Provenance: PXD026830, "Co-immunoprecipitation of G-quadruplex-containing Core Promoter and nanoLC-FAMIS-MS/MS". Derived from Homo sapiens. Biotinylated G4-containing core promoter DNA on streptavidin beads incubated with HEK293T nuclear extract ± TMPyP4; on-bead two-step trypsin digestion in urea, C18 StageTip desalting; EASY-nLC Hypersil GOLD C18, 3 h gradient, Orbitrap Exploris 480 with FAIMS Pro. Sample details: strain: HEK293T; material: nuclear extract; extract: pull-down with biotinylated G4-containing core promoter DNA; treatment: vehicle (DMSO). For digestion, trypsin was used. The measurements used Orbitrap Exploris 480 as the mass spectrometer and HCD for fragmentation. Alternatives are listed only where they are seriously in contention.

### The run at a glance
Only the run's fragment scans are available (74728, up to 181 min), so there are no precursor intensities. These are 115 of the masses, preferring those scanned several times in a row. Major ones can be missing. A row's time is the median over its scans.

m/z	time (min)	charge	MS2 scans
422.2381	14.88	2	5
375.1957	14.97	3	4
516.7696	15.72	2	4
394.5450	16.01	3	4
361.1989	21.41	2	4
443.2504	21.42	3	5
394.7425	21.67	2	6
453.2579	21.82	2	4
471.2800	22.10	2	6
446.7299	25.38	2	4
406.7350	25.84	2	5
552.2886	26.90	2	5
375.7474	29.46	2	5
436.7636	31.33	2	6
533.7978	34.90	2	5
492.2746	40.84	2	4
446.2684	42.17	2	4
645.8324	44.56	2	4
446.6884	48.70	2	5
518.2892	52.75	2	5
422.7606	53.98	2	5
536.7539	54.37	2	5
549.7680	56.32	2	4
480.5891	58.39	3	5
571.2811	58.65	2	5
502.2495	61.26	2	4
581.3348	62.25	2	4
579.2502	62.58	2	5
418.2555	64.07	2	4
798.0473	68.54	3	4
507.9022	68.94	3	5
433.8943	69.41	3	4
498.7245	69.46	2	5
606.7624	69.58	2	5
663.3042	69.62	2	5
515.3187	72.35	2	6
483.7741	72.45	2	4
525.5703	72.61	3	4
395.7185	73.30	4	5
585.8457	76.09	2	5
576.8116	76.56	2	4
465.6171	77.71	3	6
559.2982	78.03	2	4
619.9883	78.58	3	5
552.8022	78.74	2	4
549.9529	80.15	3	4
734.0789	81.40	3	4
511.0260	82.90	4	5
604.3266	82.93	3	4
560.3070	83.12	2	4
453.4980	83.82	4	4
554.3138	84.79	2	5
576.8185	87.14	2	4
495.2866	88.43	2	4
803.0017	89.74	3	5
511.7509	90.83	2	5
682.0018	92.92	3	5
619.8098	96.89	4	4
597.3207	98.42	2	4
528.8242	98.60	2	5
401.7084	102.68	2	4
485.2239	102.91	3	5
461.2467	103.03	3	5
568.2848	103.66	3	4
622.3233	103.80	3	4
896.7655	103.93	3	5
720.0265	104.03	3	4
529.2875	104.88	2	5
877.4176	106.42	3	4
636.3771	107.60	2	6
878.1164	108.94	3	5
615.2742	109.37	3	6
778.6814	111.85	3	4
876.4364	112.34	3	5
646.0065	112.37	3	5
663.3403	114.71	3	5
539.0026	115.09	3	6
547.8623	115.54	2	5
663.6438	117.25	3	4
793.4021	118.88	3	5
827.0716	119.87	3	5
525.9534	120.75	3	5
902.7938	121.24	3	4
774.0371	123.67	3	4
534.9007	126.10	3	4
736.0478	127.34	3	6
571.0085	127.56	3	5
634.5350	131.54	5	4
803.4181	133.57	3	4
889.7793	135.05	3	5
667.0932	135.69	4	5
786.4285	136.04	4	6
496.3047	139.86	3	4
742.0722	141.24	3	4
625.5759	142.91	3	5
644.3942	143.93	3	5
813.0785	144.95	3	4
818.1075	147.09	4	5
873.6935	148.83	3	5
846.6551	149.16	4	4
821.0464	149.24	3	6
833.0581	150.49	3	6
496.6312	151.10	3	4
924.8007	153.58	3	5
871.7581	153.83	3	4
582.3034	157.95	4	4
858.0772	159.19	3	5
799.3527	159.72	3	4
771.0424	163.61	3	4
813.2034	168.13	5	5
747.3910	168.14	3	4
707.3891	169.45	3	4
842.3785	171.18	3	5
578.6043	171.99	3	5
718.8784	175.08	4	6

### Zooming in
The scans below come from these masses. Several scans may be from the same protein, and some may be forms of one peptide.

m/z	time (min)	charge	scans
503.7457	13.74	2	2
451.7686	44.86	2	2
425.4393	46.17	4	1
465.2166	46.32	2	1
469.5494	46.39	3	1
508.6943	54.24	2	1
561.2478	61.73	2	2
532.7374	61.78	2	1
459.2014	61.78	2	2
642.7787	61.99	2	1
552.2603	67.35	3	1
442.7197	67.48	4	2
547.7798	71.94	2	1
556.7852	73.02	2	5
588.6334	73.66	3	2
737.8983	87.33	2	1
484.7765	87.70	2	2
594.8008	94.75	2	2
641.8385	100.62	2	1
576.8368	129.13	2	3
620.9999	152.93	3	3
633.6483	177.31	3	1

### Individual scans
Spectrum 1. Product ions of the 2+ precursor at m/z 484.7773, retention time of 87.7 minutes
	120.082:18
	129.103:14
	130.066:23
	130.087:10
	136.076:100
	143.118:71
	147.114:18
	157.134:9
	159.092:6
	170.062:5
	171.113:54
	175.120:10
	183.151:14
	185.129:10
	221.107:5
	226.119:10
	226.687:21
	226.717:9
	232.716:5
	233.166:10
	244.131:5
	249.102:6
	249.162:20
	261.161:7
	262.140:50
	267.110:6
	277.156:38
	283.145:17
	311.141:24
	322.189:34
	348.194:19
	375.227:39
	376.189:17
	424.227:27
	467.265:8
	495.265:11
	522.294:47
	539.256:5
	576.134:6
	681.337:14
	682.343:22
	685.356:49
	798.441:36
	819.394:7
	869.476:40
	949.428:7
Explained peaks:
120.082  immonium F
129.103  y1-H2O
130.087  y1-NH3
136.076  immonium Y
143.118  a2
147.114  y1
157.134  int AL-CO
171.113  b2
185.129  int AL
233.166  int FI-CO
244.131  y2-H2O
249.162  int LY-CO
261.161  int FI
262.140  y2
277.156  int LY
283.145  int YF-CO
311.141  int YF
348.194  int ALY
375.227  y3
376.189  int FID
424.227  int LYF
495.265  int ALYF
522.294  y4
539.256  int YFID
685.356  y5
798.441  y6
869.476  y7
Best match: VALYFIDK
Confidence in the match: firm, 99%
Next best: none found

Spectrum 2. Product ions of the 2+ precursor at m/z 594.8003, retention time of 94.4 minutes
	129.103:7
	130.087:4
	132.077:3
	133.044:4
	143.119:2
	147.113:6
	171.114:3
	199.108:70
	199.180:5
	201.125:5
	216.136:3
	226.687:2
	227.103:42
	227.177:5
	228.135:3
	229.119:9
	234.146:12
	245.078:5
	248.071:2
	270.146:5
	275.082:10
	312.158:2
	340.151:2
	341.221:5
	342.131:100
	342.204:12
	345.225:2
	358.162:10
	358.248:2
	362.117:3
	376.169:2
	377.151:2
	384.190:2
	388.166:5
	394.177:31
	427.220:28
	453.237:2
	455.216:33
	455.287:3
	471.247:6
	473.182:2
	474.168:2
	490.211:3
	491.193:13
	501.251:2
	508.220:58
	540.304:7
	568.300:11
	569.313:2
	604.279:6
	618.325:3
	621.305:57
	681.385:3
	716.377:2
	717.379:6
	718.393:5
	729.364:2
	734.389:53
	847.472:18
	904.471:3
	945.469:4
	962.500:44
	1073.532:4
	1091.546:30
Explained peaks:
129.103  y1-H2O
130.087  y1-NH3
133.044  immonium C(cam)
147.113  y1
199.108  a2
199.180  int II-CO
201.125  int DI-CO
216.136  y2-H2O
227.103  b2
227.177  int II
228.135  int IN
229.119  int DI
234.146  y2
245.078  int ED
248.071  int C[Carbamidomethyl]S
275.082  int NC[Carbamidomethyl]
340.151  int EDI-H2O
341.221  int IIN
342.131  b3
342.204  int DII
358.162  int EDI
362.117  int NC[Carbamidomethyl]S
376.169  y3-H2O
377.151  y3-NH3
388.166  int INC[Carbamidomethyl]
394.177  y3
427.220  a4
455.216  b4
455.287  int DIII
471.247  int EDII
490.211  y4-H2O
491.193  y4-NH3
501.251  int IINC[Carbamidomethyl]
508.220  y4
540.304  a5
568.300  b5
604.279  y5-NH3
621.305  y5
681.385  b6
716.377  y6-H2O
734.389  y6
847.472  y7
945.469  y8-NH3
962.500  y8
1073.532  y9-H2O
1091.546  y9
Best match: PEDIIINC[Carbamidomethyl]SK
Confidence in the match: firm, 99%
Next best: none found

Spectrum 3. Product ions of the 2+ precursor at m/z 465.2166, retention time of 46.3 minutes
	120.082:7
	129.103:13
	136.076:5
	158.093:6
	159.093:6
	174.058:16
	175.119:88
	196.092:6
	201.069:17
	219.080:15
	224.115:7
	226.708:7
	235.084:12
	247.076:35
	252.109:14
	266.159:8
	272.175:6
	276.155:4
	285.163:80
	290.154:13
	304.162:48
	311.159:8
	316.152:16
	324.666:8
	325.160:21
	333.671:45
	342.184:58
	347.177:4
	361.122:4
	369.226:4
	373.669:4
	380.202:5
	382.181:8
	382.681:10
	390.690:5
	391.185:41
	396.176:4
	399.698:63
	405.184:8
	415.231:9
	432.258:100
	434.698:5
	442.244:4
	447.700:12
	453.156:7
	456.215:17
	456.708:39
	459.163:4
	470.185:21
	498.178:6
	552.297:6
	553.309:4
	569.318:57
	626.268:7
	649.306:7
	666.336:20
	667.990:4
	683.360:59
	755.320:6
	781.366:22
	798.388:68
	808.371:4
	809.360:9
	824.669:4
Explained peaks:
158.093  y1-NH3
175.119  y1
219.080  a2
224.115  int NH-CO
247.076  b2
252.109  int NH
276.155  y4-H2O^2+
285.163  y4^2+
304.162  y2
333.671  y5-NH3^2+
342.184  y5^2+
361.122  b3
380.202  int NHK
390.690  y6-H2O^2+
391.185  y6-NH3^2+
399.698  y6^2+
415.231  y3-NH3
432.258  y3
456.215  precursor-H2O^2+
456.708  precursor-NH3^2+
470.185  a4
498.178  b4
552.297  y4-NH3
569.318  y4
626.268  b5
666.336  y5-NH3
683.360  y5
755.320  b6
781.366  y6-NH3
798.388  y6
Best match: MDNHKER
Confidence in the match: firm, 99%
Next best: none found

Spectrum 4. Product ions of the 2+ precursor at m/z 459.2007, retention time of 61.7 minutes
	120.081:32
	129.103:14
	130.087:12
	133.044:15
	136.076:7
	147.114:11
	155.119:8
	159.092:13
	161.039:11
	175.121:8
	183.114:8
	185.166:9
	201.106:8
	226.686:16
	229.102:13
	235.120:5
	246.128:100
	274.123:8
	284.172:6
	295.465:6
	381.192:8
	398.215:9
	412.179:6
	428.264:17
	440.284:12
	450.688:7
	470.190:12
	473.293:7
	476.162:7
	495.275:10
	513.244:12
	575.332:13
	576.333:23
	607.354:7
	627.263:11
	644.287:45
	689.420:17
Explained peaks:
129.103  y1-H2O
130.087  y1-NH3
133.044  a1
147.114  y1
246.128  a2
274.123  b2
284.172  y2
381.192  y3-NH3
398.215  y3
450.688  precursor-NH3^2+
513.244  y4
627.263  y5-NH3
644.287  y5
Best match: C[Carbamidomethyl]IMDNHK
Confidence in the match: firm, 99%
Next best: none found

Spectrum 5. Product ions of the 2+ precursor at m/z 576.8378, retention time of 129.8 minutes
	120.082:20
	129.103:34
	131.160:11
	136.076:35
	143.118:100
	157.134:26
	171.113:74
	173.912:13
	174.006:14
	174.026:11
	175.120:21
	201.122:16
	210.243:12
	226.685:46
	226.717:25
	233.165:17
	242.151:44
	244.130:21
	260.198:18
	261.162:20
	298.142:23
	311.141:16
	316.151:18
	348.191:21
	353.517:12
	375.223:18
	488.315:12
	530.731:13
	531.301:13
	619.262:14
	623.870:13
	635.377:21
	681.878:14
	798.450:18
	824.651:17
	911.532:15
Explained peaks:
120.082  immonium F
136.076  immonium Y
143.118  a2
171.113  b2
233.165  int FI-CO
242.151  b3
244.130  int DK
260.198  y2
261.162  int FI
311.141  int YF
348.191  int ALY
375.223  y3
488.315  y4
635.377  y5
798.450  y6
911.532  y7
Best match: AVALYFIDKL
Confidence in the match: firm, 99%
Next best: none found

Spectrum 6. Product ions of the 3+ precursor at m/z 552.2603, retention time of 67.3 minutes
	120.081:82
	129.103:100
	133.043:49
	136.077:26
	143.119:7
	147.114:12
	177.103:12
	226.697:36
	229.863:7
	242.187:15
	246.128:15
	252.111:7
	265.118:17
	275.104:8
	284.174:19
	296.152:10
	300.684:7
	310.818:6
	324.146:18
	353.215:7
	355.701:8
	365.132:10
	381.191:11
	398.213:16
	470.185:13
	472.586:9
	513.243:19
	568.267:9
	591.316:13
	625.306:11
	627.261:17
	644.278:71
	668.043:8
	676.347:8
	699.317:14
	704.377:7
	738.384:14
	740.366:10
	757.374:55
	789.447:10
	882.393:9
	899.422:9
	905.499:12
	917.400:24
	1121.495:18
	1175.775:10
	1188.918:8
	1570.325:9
Against scan 4, this peptide measures about 737.37 Da heavier. Shared peaks include scan 4's y1, y2, y3, y4 and y5.
Explained peaks:
120.081  immonium F
129.103  y1-H2O
133.043  immonium C(cam)
136.077  immonium Y
147.114  y1
242.187  b2
252.111  int NH
284.174  y2
353.215  b3-H2O
365.132  int GFC[Carbamidomethyl]
381.191  y3-NH3
398.213  y3
513.243  y4
591.316  b5
627.261  y5-NH3
644.278  y5
738.384  b6
757.374  y6
917.400  y7
1121.495  y9
Best match: LKEYGFC[Carbamidomethyl]IMDNHK
Confidence in the match: firm, 99%
Next best: none found

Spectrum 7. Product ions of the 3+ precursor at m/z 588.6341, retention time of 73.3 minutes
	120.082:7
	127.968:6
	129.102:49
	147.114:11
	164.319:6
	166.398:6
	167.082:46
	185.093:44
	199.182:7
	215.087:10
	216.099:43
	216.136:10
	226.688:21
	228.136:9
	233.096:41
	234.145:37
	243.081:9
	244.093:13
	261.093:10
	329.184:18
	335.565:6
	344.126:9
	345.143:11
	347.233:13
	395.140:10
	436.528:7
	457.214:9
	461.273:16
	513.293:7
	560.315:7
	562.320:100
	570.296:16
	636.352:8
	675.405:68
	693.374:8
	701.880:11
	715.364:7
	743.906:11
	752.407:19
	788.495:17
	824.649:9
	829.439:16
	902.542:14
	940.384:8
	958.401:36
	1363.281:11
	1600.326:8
Explained peaks:
129.102  y1-H2O
147.114  y1
216.099  int TN
216.136  y2-H2O
228.136  int NI
233.096  a2
234.145  y2
243.081  b2-H2O
244.093  int NE
261.093  b2
329.184  int ITN
344.126  b3-H2O
345.143  int TNE
347.233  y3
461.273  y4
562.320  y5
636.352  y11-NH3^2+
675.405  y6
693.374  y12-NH3^2+
701.880  y12^2+
743.906  y13-NH3^2+
752.407  y13^2+
788.495  y7
902.542  y8
958.401  b8-H2O
Best match: EMTNEEKNIITNLSK
Confidence in the match: firm, 99%
Next best: none found

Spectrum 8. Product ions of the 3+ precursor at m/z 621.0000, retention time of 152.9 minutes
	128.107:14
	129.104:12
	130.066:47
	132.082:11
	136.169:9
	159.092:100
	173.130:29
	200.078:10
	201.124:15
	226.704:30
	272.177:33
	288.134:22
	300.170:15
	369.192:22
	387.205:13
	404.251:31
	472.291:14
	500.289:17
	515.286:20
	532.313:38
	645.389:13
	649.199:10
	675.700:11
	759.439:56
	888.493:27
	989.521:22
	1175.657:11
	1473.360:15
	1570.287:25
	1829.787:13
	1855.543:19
Explained peaks:
129.104  y1-H2O
159.092  immonium W
173.130  a2
201.124  b2
272.177  int WL-CO
288.134  int TW
300.170  int WL
369.192  b3-H2O
387.205  b3
404.251  y4
472.291  a4
500.289  b4
515.286  y5-NH3
532.313  y5
645.389  y6
759.439  y7
888.493  y8
989.521  y9
Best match: VTWLVSWTENIQGSIK
Confidence in the match: firm, 99%
Next best: none found

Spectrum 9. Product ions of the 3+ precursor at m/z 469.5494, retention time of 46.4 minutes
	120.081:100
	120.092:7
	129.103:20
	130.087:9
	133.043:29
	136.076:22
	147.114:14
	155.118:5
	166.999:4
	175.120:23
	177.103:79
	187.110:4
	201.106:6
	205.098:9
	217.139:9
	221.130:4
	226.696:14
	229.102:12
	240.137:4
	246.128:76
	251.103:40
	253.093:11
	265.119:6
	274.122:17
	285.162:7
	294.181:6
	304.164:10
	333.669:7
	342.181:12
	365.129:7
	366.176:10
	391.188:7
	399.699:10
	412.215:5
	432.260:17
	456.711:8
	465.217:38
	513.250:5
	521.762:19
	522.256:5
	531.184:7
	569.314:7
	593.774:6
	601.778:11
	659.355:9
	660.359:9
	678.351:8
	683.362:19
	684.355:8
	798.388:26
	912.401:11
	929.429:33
Relative to scan 3, this peptide measures about 477.21 Da heavier. Recurring here: that scan's y2, y3, y4, y4^2+, y5, y5^2+, y6 and y6^2+.
Explained peaks:
120.081  immonium F
133.043  immonium C(cam)
175.120  y1
177.103  a2
205.098  b2
246.128  int C[Carbamidomethyl]I-CO
274.122  int C[Carbamidomethyl]I
285.162  y4^2+
304.164  y2
333.669  y5-NH3^2+
342.181  y5^2+
365.129  b3
391.188  y6-NH3^2+
399.699  y6^2+
432.260  y3
456.711  y7-NH3^2+
465.217  y7^2+
513.250  y8-NH3^2+
521.762  y8^2+
569.314  y4
601.778  y9^2+
683.362  y5
798.388  y6
912.401  y7-NH3
929.429  y7
Best match: GFC[Carbamidomethyl]IMDNHKER
Confidence in the match: firm, 99%
Next best: none found

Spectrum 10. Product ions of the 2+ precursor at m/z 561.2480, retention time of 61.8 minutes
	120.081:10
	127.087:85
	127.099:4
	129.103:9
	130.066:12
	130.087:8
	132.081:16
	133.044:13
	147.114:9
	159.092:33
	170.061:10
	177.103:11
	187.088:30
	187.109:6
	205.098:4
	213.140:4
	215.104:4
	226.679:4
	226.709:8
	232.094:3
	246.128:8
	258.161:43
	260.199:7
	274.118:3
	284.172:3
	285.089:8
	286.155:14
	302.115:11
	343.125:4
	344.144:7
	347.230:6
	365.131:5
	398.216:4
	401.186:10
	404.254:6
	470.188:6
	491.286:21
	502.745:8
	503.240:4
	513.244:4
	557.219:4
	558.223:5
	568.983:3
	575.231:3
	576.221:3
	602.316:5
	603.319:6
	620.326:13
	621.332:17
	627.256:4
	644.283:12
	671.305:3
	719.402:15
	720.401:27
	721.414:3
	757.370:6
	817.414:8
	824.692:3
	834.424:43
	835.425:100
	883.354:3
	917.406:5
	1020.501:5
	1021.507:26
Compared with scan 4, this peptide measures about 204.09 Da heavier. The peaks in common include scan 4's y1, y2, y3, y4 and y5.
Explained peaks:
120.081  immonium F
129.103  y1-H2O
130.087  y1-NH3
133.044  immonium C(cam)
147.114  y1
177.103  a2
187.088  b2-H2O
205.098  b2
284.172  y2
365.131  b3
398.216  y3
513.244  y4
627.256  y5-NH3
644.283  y5
757.370  y6
917.406  y7
Best match: GFC[Carbamidomethyl]IMDNHK
Confidence in the match: good, 90%
Next best: none found

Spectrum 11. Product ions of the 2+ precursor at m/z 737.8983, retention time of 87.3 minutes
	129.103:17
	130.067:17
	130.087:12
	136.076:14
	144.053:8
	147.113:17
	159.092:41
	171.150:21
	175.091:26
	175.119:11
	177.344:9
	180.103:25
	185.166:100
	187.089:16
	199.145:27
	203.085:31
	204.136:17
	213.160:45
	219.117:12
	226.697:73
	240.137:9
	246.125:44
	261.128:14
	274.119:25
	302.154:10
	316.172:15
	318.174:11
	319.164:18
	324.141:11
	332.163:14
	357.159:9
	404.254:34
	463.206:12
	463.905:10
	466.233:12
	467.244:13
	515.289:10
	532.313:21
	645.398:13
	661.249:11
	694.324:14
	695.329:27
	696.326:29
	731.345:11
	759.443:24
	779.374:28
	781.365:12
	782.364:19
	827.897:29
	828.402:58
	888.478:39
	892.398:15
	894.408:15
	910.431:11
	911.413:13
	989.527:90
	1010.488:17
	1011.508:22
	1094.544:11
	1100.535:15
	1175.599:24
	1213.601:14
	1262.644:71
Compared with scan 8, this peptide measures about 386.20 Da lighter. Shared peaks include that scan's y4, y5, y6, y7, y8 and y9.
Explained peaks:
129.103  y1-H2O
130.087  y1-NH3
147.113  y1
159.092  immonium W
185.166  a2
213.160  b2
404.254  y4
515.289  y5-NH3
532.313  y5
645.398  y6
759.443  y7
888.478  y8
989.527  y9
1175.599  y10
1262.644  y11
Best match: LVSWTENIQGSIK
Confidence in the match: firm, 99%
Next best: none found

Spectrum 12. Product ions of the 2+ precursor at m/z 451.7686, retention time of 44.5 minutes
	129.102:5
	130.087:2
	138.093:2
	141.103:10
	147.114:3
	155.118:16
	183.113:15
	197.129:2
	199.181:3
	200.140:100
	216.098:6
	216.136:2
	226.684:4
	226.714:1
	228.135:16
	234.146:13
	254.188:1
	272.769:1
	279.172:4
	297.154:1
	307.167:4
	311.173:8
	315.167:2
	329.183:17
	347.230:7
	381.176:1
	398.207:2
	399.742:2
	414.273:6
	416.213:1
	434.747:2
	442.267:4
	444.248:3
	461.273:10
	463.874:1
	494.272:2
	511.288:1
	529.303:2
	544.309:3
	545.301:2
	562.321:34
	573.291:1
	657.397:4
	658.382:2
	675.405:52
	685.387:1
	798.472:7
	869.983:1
Relative to scan 7, this peptide measures about 861.36 Da lighter. Shared peaks include that scan's y1, y2, y3, y4, y5 and y6.
Explained peaks:
129.102  y1-H2O
130.087  y1-NH3
147.114  y1
200.140  a2
216.098  int TN
216.136  y2-H2O
228.135  b2
234.146  y2
297.154  int NLS-H2O
311.173  int ITN-H2O
315.167  int NLS
329.183  int ITN
347.230  y3
414.273  a4
416.213  int TNLS
442.267  b4
444.248  y4-NH3
461.273  y4
544.309  y5-H2O
562.321  y5
657.397  y6-H2O
658.382  y6-NH3
675.405  y6
Best match: NIITNLSK
Confidence in the match: firm, 99%
Next best: none found

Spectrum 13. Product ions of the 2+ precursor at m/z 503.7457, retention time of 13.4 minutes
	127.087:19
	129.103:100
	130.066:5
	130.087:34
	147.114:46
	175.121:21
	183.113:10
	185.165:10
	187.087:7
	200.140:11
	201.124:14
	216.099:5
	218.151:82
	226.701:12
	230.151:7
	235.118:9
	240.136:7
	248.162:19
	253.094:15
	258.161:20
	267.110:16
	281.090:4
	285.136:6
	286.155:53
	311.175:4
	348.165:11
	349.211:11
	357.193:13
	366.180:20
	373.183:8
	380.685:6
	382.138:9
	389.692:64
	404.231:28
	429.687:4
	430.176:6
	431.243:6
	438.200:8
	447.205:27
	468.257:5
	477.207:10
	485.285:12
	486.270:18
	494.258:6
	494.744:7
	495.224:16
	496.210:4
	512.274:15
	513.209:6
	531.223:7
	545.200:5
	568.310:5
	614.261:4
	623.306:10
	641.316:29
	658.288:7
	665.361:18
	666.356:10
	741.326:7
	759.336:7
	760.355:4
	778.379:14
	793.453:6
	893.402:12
Explained peaks:
129.103  y1-H2O
130.087  y1-NH3
147.114  y1
201.124  a2
230.151  y2-H2O
248.162  y2
253.094  int DH
267.110  int HE
348.165  b3-H2O
349.211  y3
366.180  b3
380.685  y6-H2O^2+
382.138  int DHE
389.692  y6^2+
430.176  int HEY
438.200  y7-H2O^2+
447.205  y7^2+
477.207  b4-H2O
494.258  y4-H2O
494.744  precursor-H2O^2+
495.224  b4
512.274  y4
531.223  int HEYT
545.200  int DHEY
623.306  y5-H2O
641.316  y5
658.288  b5
741.326  b6-H2O
759.336  b6
778.379  y6
893.402  y7
Best match: LDHEYTTK
Confidence in the match: firm, 99%
Next best: none found

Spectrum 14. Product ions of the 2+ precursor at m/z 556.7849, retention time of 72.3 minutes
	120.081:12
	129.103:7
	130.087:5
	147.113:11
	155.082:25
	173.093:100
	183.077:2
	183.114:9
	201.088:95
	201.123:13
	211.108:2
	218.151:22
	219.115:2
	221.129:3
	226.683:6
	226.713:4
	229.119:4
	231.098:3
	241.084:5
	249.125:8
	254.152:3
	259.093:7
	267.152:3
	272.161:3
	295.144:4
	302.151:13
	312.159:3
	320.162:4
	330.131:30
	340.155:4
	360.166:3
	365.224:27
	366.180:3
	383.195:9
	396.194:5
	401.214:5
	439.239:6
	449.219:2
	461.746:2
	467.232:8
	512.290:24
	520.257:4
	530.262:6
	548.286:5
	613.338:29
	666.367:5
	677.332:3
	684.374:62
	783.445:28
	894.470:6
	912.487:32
Explained peaks:
120.081  immonium F
129.103  y1-H2O
130.087  y1-NH3
147.113  y1
173.093  a2
183.077  b2-H2O
201.088  b2
201.123  y2-NH3
211.108  int EV-H2O
218.151  y2
219.115  int FA
221.129  int TF-CO
229.119  int EV
231.098  int EE-CO
241.084  int EE-H2O
249.125  int TF
254.152  int VAT-H2O
259.093  int EE
267.152  int FF-CO
272.161  int VAT
295.144  int FF
302.151  int ATF-H2O
320.162  int ATF
330.131  b3
365.224  y3
366.180  int FFA
396.194  int TFF
467.232  int ATFF
512.290  y4
613.338  y5
666.367  y6-H2O
684.374  y6
783.445  y7
894.470  y8-H2O
912.487  y8
Best match: AEEVATFFAK
Confidence in the match: firm, 99%
Next best: none found

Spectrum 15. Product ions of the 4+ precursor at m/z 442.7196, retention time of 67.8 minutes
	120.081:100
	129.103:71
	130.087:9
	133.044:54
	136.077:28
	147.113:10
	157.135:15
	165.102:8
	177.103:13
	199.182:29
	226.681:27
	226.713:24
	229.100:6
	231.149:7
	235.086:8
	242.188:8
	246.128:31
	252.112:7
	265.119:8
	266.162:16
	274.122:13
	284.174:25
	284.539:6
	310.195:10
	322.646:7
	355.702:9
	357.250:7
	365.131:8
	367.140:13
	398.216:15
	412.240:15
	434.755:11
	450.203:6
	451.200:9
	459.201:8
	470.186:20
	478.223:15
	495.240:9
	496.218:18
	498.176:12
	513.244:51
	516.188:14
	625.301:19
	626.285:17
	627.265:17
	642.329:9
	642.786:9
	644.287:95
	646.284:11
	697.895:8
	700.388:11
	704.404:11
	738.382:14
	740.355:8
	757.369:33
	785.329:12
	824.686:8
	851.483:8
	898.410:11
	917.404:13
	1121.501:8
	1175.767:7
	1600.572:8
Relative to scan 6, the neutral mass is about 113.09 Da heavier. Recurring here: scan 6's y1, y2, y3, y4, y5, y6, y7 and y9. Shifted by that mass: scan 6's b5 to 704.404 (b6 here), b6 to 851.483 (b7 here).
Explained peaks:
120.081  immonium F
129.103  y1-H2O
130.087  y1-NH3
133.044  immonium C(cam)
136.077  immonium Y
147.113  y1
199.182  a2
242.188  int LK
246.128  int C[Carbamidomethyl]I-CO
252.112  int NH
266.162  y2-H2O
274.122  int C[Carbamidomethyl]I
284.174  y2
322.646  y5^2+
365.131  int GFC[Carbamidomethyl]
367.140  int DNH
398.216  y3
450.203  y7-H2O^2+
459.201  y7^2+
495.240  y4-H2O
496.218  y4-NH3
498.176  int MDNH
513.244  y4
626.285  y5-H2O
627.265  y5-NH3
642.786  y10^2+
644.287  y5
704.404  b6
740.355  y6-NH3
757.369  y6
851.483  b7
917.404  y7
1121.501  y9
Best match: LLKEYGFC[Carbamidomethyl]IMDNHK
Confidence in the match: firm, 99%
Next best: none found

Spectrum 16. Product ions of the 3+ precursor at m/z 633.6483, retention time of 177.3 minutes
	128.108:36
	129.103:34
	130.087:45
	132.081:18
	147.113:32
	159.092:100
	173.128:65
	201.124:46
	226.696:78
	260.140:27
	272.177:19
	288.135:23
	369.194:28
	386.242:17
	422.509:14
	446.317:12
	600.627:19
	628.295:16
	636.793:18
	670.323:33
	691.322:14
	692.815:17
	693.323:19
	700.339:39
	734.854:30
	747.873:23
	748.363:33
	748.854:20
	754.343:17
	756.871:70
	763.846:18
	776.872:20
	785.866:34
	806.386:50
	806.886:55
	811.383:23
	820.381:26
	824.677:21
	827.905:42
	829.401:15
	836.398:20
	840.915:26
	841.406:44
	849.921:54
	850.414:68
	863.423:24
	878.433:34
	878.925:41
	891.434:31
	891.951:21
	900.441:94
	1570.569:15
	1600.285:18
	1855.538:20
Explained peaks:
129.103  y1-H2O
130.087  y1-NH3
147.113  y1
159.092  immonium W
173.128  a2
201.124  b2
260.140  int TW-CO
288.135  int TW
369.194  b3-H2O
386.242  y4-H2O
600.627  y15^3+
691.322  y12-H2O^2+
700.339  y12^2+
747.873  y13-H2O^2+
748.363  y13-NH3^2+
756.871  y13^2+
840.915  y14-H2O^2+
841.406  y14-NH3^2+
849.921  y14^2+
891.434  y15-H2O^2+
900.441  y15^2+
Best match: VTWLVSWTENIQGSIK and a calcium ion in place of two protons (+37.947 Da), position not fixed by the fragments
Confidence in the match: tentative, 40%
Next best: none found

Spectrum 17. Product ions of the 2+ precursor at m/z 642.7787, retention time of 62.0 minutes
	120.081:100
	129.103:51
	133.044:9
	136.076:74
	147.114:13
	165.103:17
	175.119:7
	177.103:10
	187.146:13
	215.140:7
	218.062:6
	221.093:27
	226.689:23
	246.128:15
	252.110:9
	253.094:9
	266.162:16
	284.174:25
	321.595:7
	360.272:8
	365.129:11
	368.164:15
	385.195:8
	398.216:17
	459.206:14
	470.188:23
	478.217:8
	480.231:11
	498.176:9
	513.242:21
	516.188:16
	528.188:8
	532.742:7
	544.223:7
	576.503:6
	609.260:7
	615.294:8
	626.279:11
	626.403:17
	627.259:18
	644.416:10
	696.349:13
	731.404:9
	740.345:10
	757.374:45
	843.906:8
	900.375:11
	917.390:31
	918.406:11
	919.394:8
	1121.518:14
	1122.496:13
Compared with scan 10, the neutral mass is about 163.06 Da heavier. The peaks in common include that scan's y1, y2, y3, y4, y6 and y7. Moved by the same mass: that scan's b2 to 368.164 (b3 here), b3 to 528.188 (b4 here).
Explained peaks:
120.081  immonium F
129.103  y1-H2O
133.044  immonium C(cam)
136.076  immonium Y
147.114  y1
221.093  b2
252.110  int NH
266.162  y2-H2O
284.174  y2
365.129  int GFC[Carbamidomethyl]
368.164  b3
398.216  y3
459.206  y7^2+
478.217  int GFC[Carbamidomethyl]I
498.176  int MDNH
513.242  y4
528.188  b4
532.742  y8^2+
626.279  y5-H2O
627.259  y5-NH3
740.345  y6-NH3
757.374  y6
900.375  y7-NH3
917.390  y7
Best match: YGFC[Carbamidomethyl]IMDNHK
Confidence in the match: firm, 99%
Next best: none found

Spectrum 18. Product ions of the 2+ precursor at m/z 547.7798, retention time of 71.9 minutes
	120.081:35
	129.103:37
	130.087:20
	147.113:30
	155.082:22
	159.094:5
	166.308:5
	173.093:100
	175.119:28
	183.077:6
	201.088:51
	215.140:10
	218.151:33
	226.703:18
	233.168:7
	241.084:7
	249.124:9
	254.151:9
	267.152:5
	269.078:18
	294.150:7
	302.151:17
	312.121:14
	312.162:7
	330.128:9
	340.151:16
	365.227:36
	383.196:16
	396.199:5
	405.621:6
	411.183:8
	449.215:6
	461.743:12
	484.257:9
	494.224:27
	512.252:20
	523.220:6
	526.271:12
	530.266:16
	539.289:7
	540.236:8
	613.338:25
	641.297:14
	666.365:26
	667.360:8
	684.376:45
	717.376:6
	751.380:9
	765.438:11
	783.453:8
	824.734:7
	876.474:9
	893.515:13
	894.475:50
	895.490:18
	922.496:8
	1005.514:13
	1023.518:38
Compared with scan 14, this peptide measures about 18.01 Da lighter. Recurring here: scan 14's b2, y1, y2, y5 and y6. Shifted by that mass: that scan's b3 to 312.121, y8 to 894.475.
Explained peaks:
120.081  immonium F
129.103  y1-H2O
130.087  y1-NH3
147.113  y1
173.093  a2
183.077  b2-H2O
201.088  b2
218.151  y2
241.084  int EE[Dehydrated]
249.124  int TF
312.121  b3
340.151  int EE[Dehydrated]V
383.196  int E[Dehydrated]VAT
613.338  y5
666.365  y6-H2O
684.376  y6
765.438  y7-H2O
876.474  y8-H2O
894.475  y8
1005.514  y9-H2O
1023.518  y9
Best match: AEE[Dehydrated]VATFFAK
Confidence in the match: good, 85%
Next best: none found

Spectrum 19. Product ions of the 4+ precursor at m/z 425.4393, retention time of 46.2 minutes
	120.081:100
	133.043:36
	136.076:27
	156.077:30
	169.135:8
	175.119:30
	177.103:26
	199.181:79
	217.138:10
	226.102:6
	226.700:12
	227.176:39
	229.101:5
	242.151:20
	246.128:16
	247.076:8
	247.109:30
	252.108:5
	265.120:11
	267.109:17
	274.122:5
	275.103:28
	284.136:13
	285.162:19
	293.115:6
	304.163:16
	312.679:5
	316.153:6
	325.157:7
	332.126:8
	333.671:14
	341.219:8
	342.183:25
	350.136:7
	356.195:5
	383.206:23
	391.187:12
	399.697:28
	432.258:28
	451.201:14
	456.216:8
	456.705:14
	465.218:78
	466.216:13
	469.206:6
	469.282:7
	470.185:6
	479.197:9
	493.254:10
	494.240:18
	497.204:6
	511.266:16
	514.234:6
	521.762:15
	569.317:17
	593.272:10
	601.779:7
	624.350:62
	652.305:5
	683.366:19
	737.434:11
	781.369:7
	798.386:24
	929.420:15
Against scan 9, this peptide measures about 292.10 Da heavier. Shared peaks include scan 9's y5, y5^2+, y6, y6^2+, y7, y7^2+, y8^2+ and y9^2+. Moved by the same mass: that scan's b2 to 497.204 (b4 here).
Explained peaks:
120.081  immonium F
133.043  immonium C(cam)
136.076  immonium Y
175.119  y1
246.128  int C[Carbamidomethyl]I-CO
247.076  int MD
252.108  int NH
265.120  a2
274.122  int C[Carbamidomethyl]I
275.103  b2-H2O
285.162  y4^2+
293.115  b2
304.163  y2
332.126  b3-H2O
333.671  y5-NH3^2+
342.183  y5^2+
350.136  b3
391.187  y6-NH3^2+
399.697  y6^2+
432.258  y3
456.216  y7-H2O^2+
456.705  y7-NH3^2+
465.218  y7^2+
469.206  a4
479.197  b4-H2O
497.204  b4
521.762  y8^2+
569.317  y4
601.779  y9^2+
683.366  y5
781.369  y6-NH3
798.386  y6
929.420  y7
Best match: EYGFC[Carbamidomethyl]IMDNHKER
Confidence in the match: firm, 99%
Next best: none found

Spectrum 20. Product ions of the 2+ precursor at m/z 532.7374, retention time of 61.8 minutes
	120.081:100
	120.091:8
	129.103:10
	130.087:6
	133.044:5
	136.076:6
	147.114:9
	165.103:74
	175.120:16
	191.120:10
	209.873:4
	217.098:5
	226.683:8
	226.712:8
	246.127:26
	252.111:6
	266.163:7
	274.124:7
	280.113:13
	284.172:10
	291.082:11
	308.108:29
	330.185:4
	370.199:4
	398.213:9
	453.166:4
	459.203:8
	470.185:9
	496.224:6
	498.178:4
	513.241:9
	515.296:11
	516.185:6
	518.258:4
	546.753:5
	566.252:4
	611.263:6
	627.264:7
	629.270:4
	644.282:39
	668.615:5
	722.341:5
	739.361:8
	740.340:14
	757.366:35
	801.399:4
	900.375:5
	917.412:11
Compared with scan 10, the neutral mass is about 57.02 Da lighter. The peaks in common include scan 10's y1, y2, y3, y4, y5, y6 and y7. Moved by the same mass: that scan's b3 to 308.108 (b2 here).
Explained peaks:
120.081  immonium F
129.103  y1-H2O
130.087  y1-NH3
133.044  immonium C(cam)
147.114  y1
246.127  int C[Carbamidomethyl]I-CO
252.111  int NH
266.163  y2-H2O
274.124  int C[Carbamidomethyl]I
280.113  a2
284.172  y2
308.108  b2
398.213  y3
459.203  y7^2+
496.224  y4-NH3
498.178  int MDNH
513.241  y4
627.264  y5-NH3
644.282  y5
739.361  y6-H2O
740.340  y6-NH3
757.366  y6
900.375  y7-NH3
917.412  y7
Best match: FC[Carbamidomethyl]IMDNHK
Confidence in the match: firm, 99%
Next best: none found

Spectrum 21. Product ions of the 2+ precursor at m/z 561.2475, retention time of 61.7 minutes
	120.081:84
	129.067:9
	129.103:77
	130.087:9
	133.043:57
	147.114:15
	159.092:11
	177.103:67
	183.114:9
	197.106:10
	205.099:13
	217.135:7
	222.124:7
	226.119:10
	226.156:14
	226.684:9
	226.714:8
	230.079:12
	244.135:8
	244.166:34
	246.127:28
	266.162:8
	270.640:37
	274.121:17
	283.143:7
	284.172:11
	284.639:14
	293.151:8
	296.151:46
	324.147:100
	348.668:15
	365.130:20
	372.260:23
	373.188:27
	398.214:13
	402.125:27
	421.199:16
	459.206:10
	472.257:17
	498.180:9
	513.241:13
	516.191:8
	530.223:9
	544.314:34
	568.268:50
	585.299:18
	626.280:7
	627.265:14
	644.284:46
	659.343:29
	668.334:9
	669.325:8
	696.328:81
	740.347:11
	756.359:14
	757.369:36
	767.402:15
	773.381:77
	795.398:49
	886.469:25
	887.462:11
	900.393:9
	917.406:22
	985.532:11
The same precursor as scan 10 and at about the same time. Shared peaks include that scan's b3, y1, y2, y3, y4, y5, y6 and y7.
Explained peaks:
120.081  immonium F
129.103  y1-H2O
130.087  y1-NH3
133.043  immonium C(cam)
147.114  y1
177.103  a2
205.099  b2
266.162  y2-H2O
284.172  y2
365.130  b3
398.214  y3
459.206  y7^2+
498.180  int MDNH
513.241  y4
626.280  y5-H2O
627.265  y5-NH3
644.284  y5
740.347  y6-NH3
757.369  y6
917.406  y7
Best match: GFC[Carbamidomethyl]IMDNHK
Confidence in the match: firm, 99%
Next best: none found

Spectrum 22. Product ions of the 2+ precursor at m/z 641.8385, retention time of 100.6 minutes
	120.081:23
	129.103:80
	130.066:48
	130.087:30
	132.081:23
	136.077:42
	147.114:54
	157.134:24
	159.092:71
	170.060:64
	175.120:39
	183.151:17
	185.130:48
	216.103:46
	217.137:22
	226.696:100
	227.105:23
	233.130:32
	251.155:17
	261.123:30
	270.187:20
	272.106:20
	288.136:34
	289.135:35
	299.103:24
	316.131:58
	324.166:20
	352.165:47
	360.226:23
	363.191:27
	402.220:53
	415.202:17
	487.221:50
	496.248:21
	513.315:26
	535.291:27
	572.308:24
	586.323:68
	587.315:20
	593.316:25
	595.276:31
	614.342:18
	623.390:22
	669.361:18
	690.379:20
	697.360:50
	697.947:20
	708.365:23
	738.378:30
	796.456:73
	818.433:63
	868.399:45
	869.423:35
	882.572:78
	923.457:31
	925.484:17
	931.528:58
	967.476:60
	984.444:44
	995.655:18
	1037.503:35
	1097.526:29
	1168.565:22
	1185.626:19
Explained peaks:
129.103  y1-H2O
130.087  y1-NH3
136.077  immonium Y
147.114  y1
360.226  y3
487.221  b4
586.323  y5
593.316  y10^2+
669.361  a6
697.360  b6
796.456  y7
923.457  b8
1037.503  b9
1185.626  y10
Best match: PPYEPLPENVK
Confidence in the match: firm, 99%
Next best: none found

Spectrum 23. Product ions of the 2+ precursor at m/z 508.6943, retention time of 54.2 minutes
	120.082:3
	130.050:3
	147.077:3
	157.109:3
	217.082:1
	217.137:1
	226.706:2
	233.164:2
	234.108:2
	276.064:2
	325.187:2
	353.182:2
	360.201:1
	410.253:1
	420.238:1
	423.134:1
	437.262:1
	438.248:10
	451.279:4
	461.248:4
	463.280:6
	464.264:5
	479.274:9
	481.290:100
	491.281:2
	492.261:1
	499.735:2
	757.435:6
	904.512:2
Explained peaks:
120.082  immonium F
130.050  y1-NH3
147.077  y1
217.082  y2-NH3
234.108  y2
276.064  b2
423.134  b3
Best match: C[Carbamidomethyl]DFTQMSQ
Confidence in the match: tentative, 55%
Next best: none found

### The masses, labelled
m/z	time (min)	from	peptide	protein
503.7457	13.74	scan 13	LDHEYTTK	TOP1 (or a close relative)
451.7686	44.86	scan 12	NIITNLSK	TOP1
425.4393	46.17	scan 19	EYGFC[Carbamidomethyl]IMDNHKER	TOP1
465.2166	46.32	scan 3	MDNHKER	TOP1
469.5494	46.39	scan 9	GFC[Carbamidomethyl]IMDNHKER	TOP1
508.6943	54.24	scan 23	C[Carbamidomethyl]DFTQMSQ (uncertain)	TOP1, if the peptide is right
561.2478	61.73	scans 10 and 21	GFC[Carbamidomethyl]IMDNHK	TOP1
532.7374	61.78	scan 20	FC[Carbamidomethyl]IMDNHK	TOP1
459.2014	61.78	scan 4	C[Carbamidomethyl]IMDNHK	TOP1
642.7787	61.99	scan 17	YGFC[Carbamidomethyl]IMDNHK	TOP1
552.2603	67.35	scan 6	LKEYGFC[Carbamidomethyl]IMDNHK	TOP1
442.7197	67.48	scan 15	LLKEYGFC[Carbamidomethyl]IMDNHK	TOP1
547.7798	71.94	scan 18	AEE[Dehydrated]VATFFAK	TOP1
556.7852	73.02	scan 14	AEEVATFFAK	TOP1
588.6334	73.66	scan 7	EMTNEEKNIITNLSK	TOP1
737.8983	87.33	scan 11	LVSWTENIQGSIK	TOP1
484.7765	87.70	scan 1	VALYFIDK	TOP1 (or a close relative)
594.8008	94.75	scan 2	PEDIIINC[Carbamidomethyl]SK	TOP1
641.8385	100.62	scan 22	PPYEPLPENVK	TOP1
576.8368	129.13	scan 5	AVALYFIDKL	TOP1 (or a close relative)
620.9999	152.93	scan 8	VTWLVSWTENIQGSIK	TOP1
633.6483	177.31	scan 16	VTWLVSWTENIQGSIK and a calcium ion in place of two protons (+37.947 Da), position not fixed by the fragments (only a guess)	TOP1, if the peptide is right

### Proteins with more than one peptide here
- Scans 1, 2, 3, 4, 5, 6, 7, 8, 9, 10, 11, 12, 13, 14, 15, 17, 18, 19, 20, 21 and 22: 19 peptides of DNA topoisomerase 1 (TOP1, P11387). These scans cover residues 229-239, 253-262, 264-271, 285-299, 334-349, 379-388, 410-425 and 476-485 of its 765 residues. 3 of the peptides could also come from a close relative. Scans 16 and 23 may belong here too.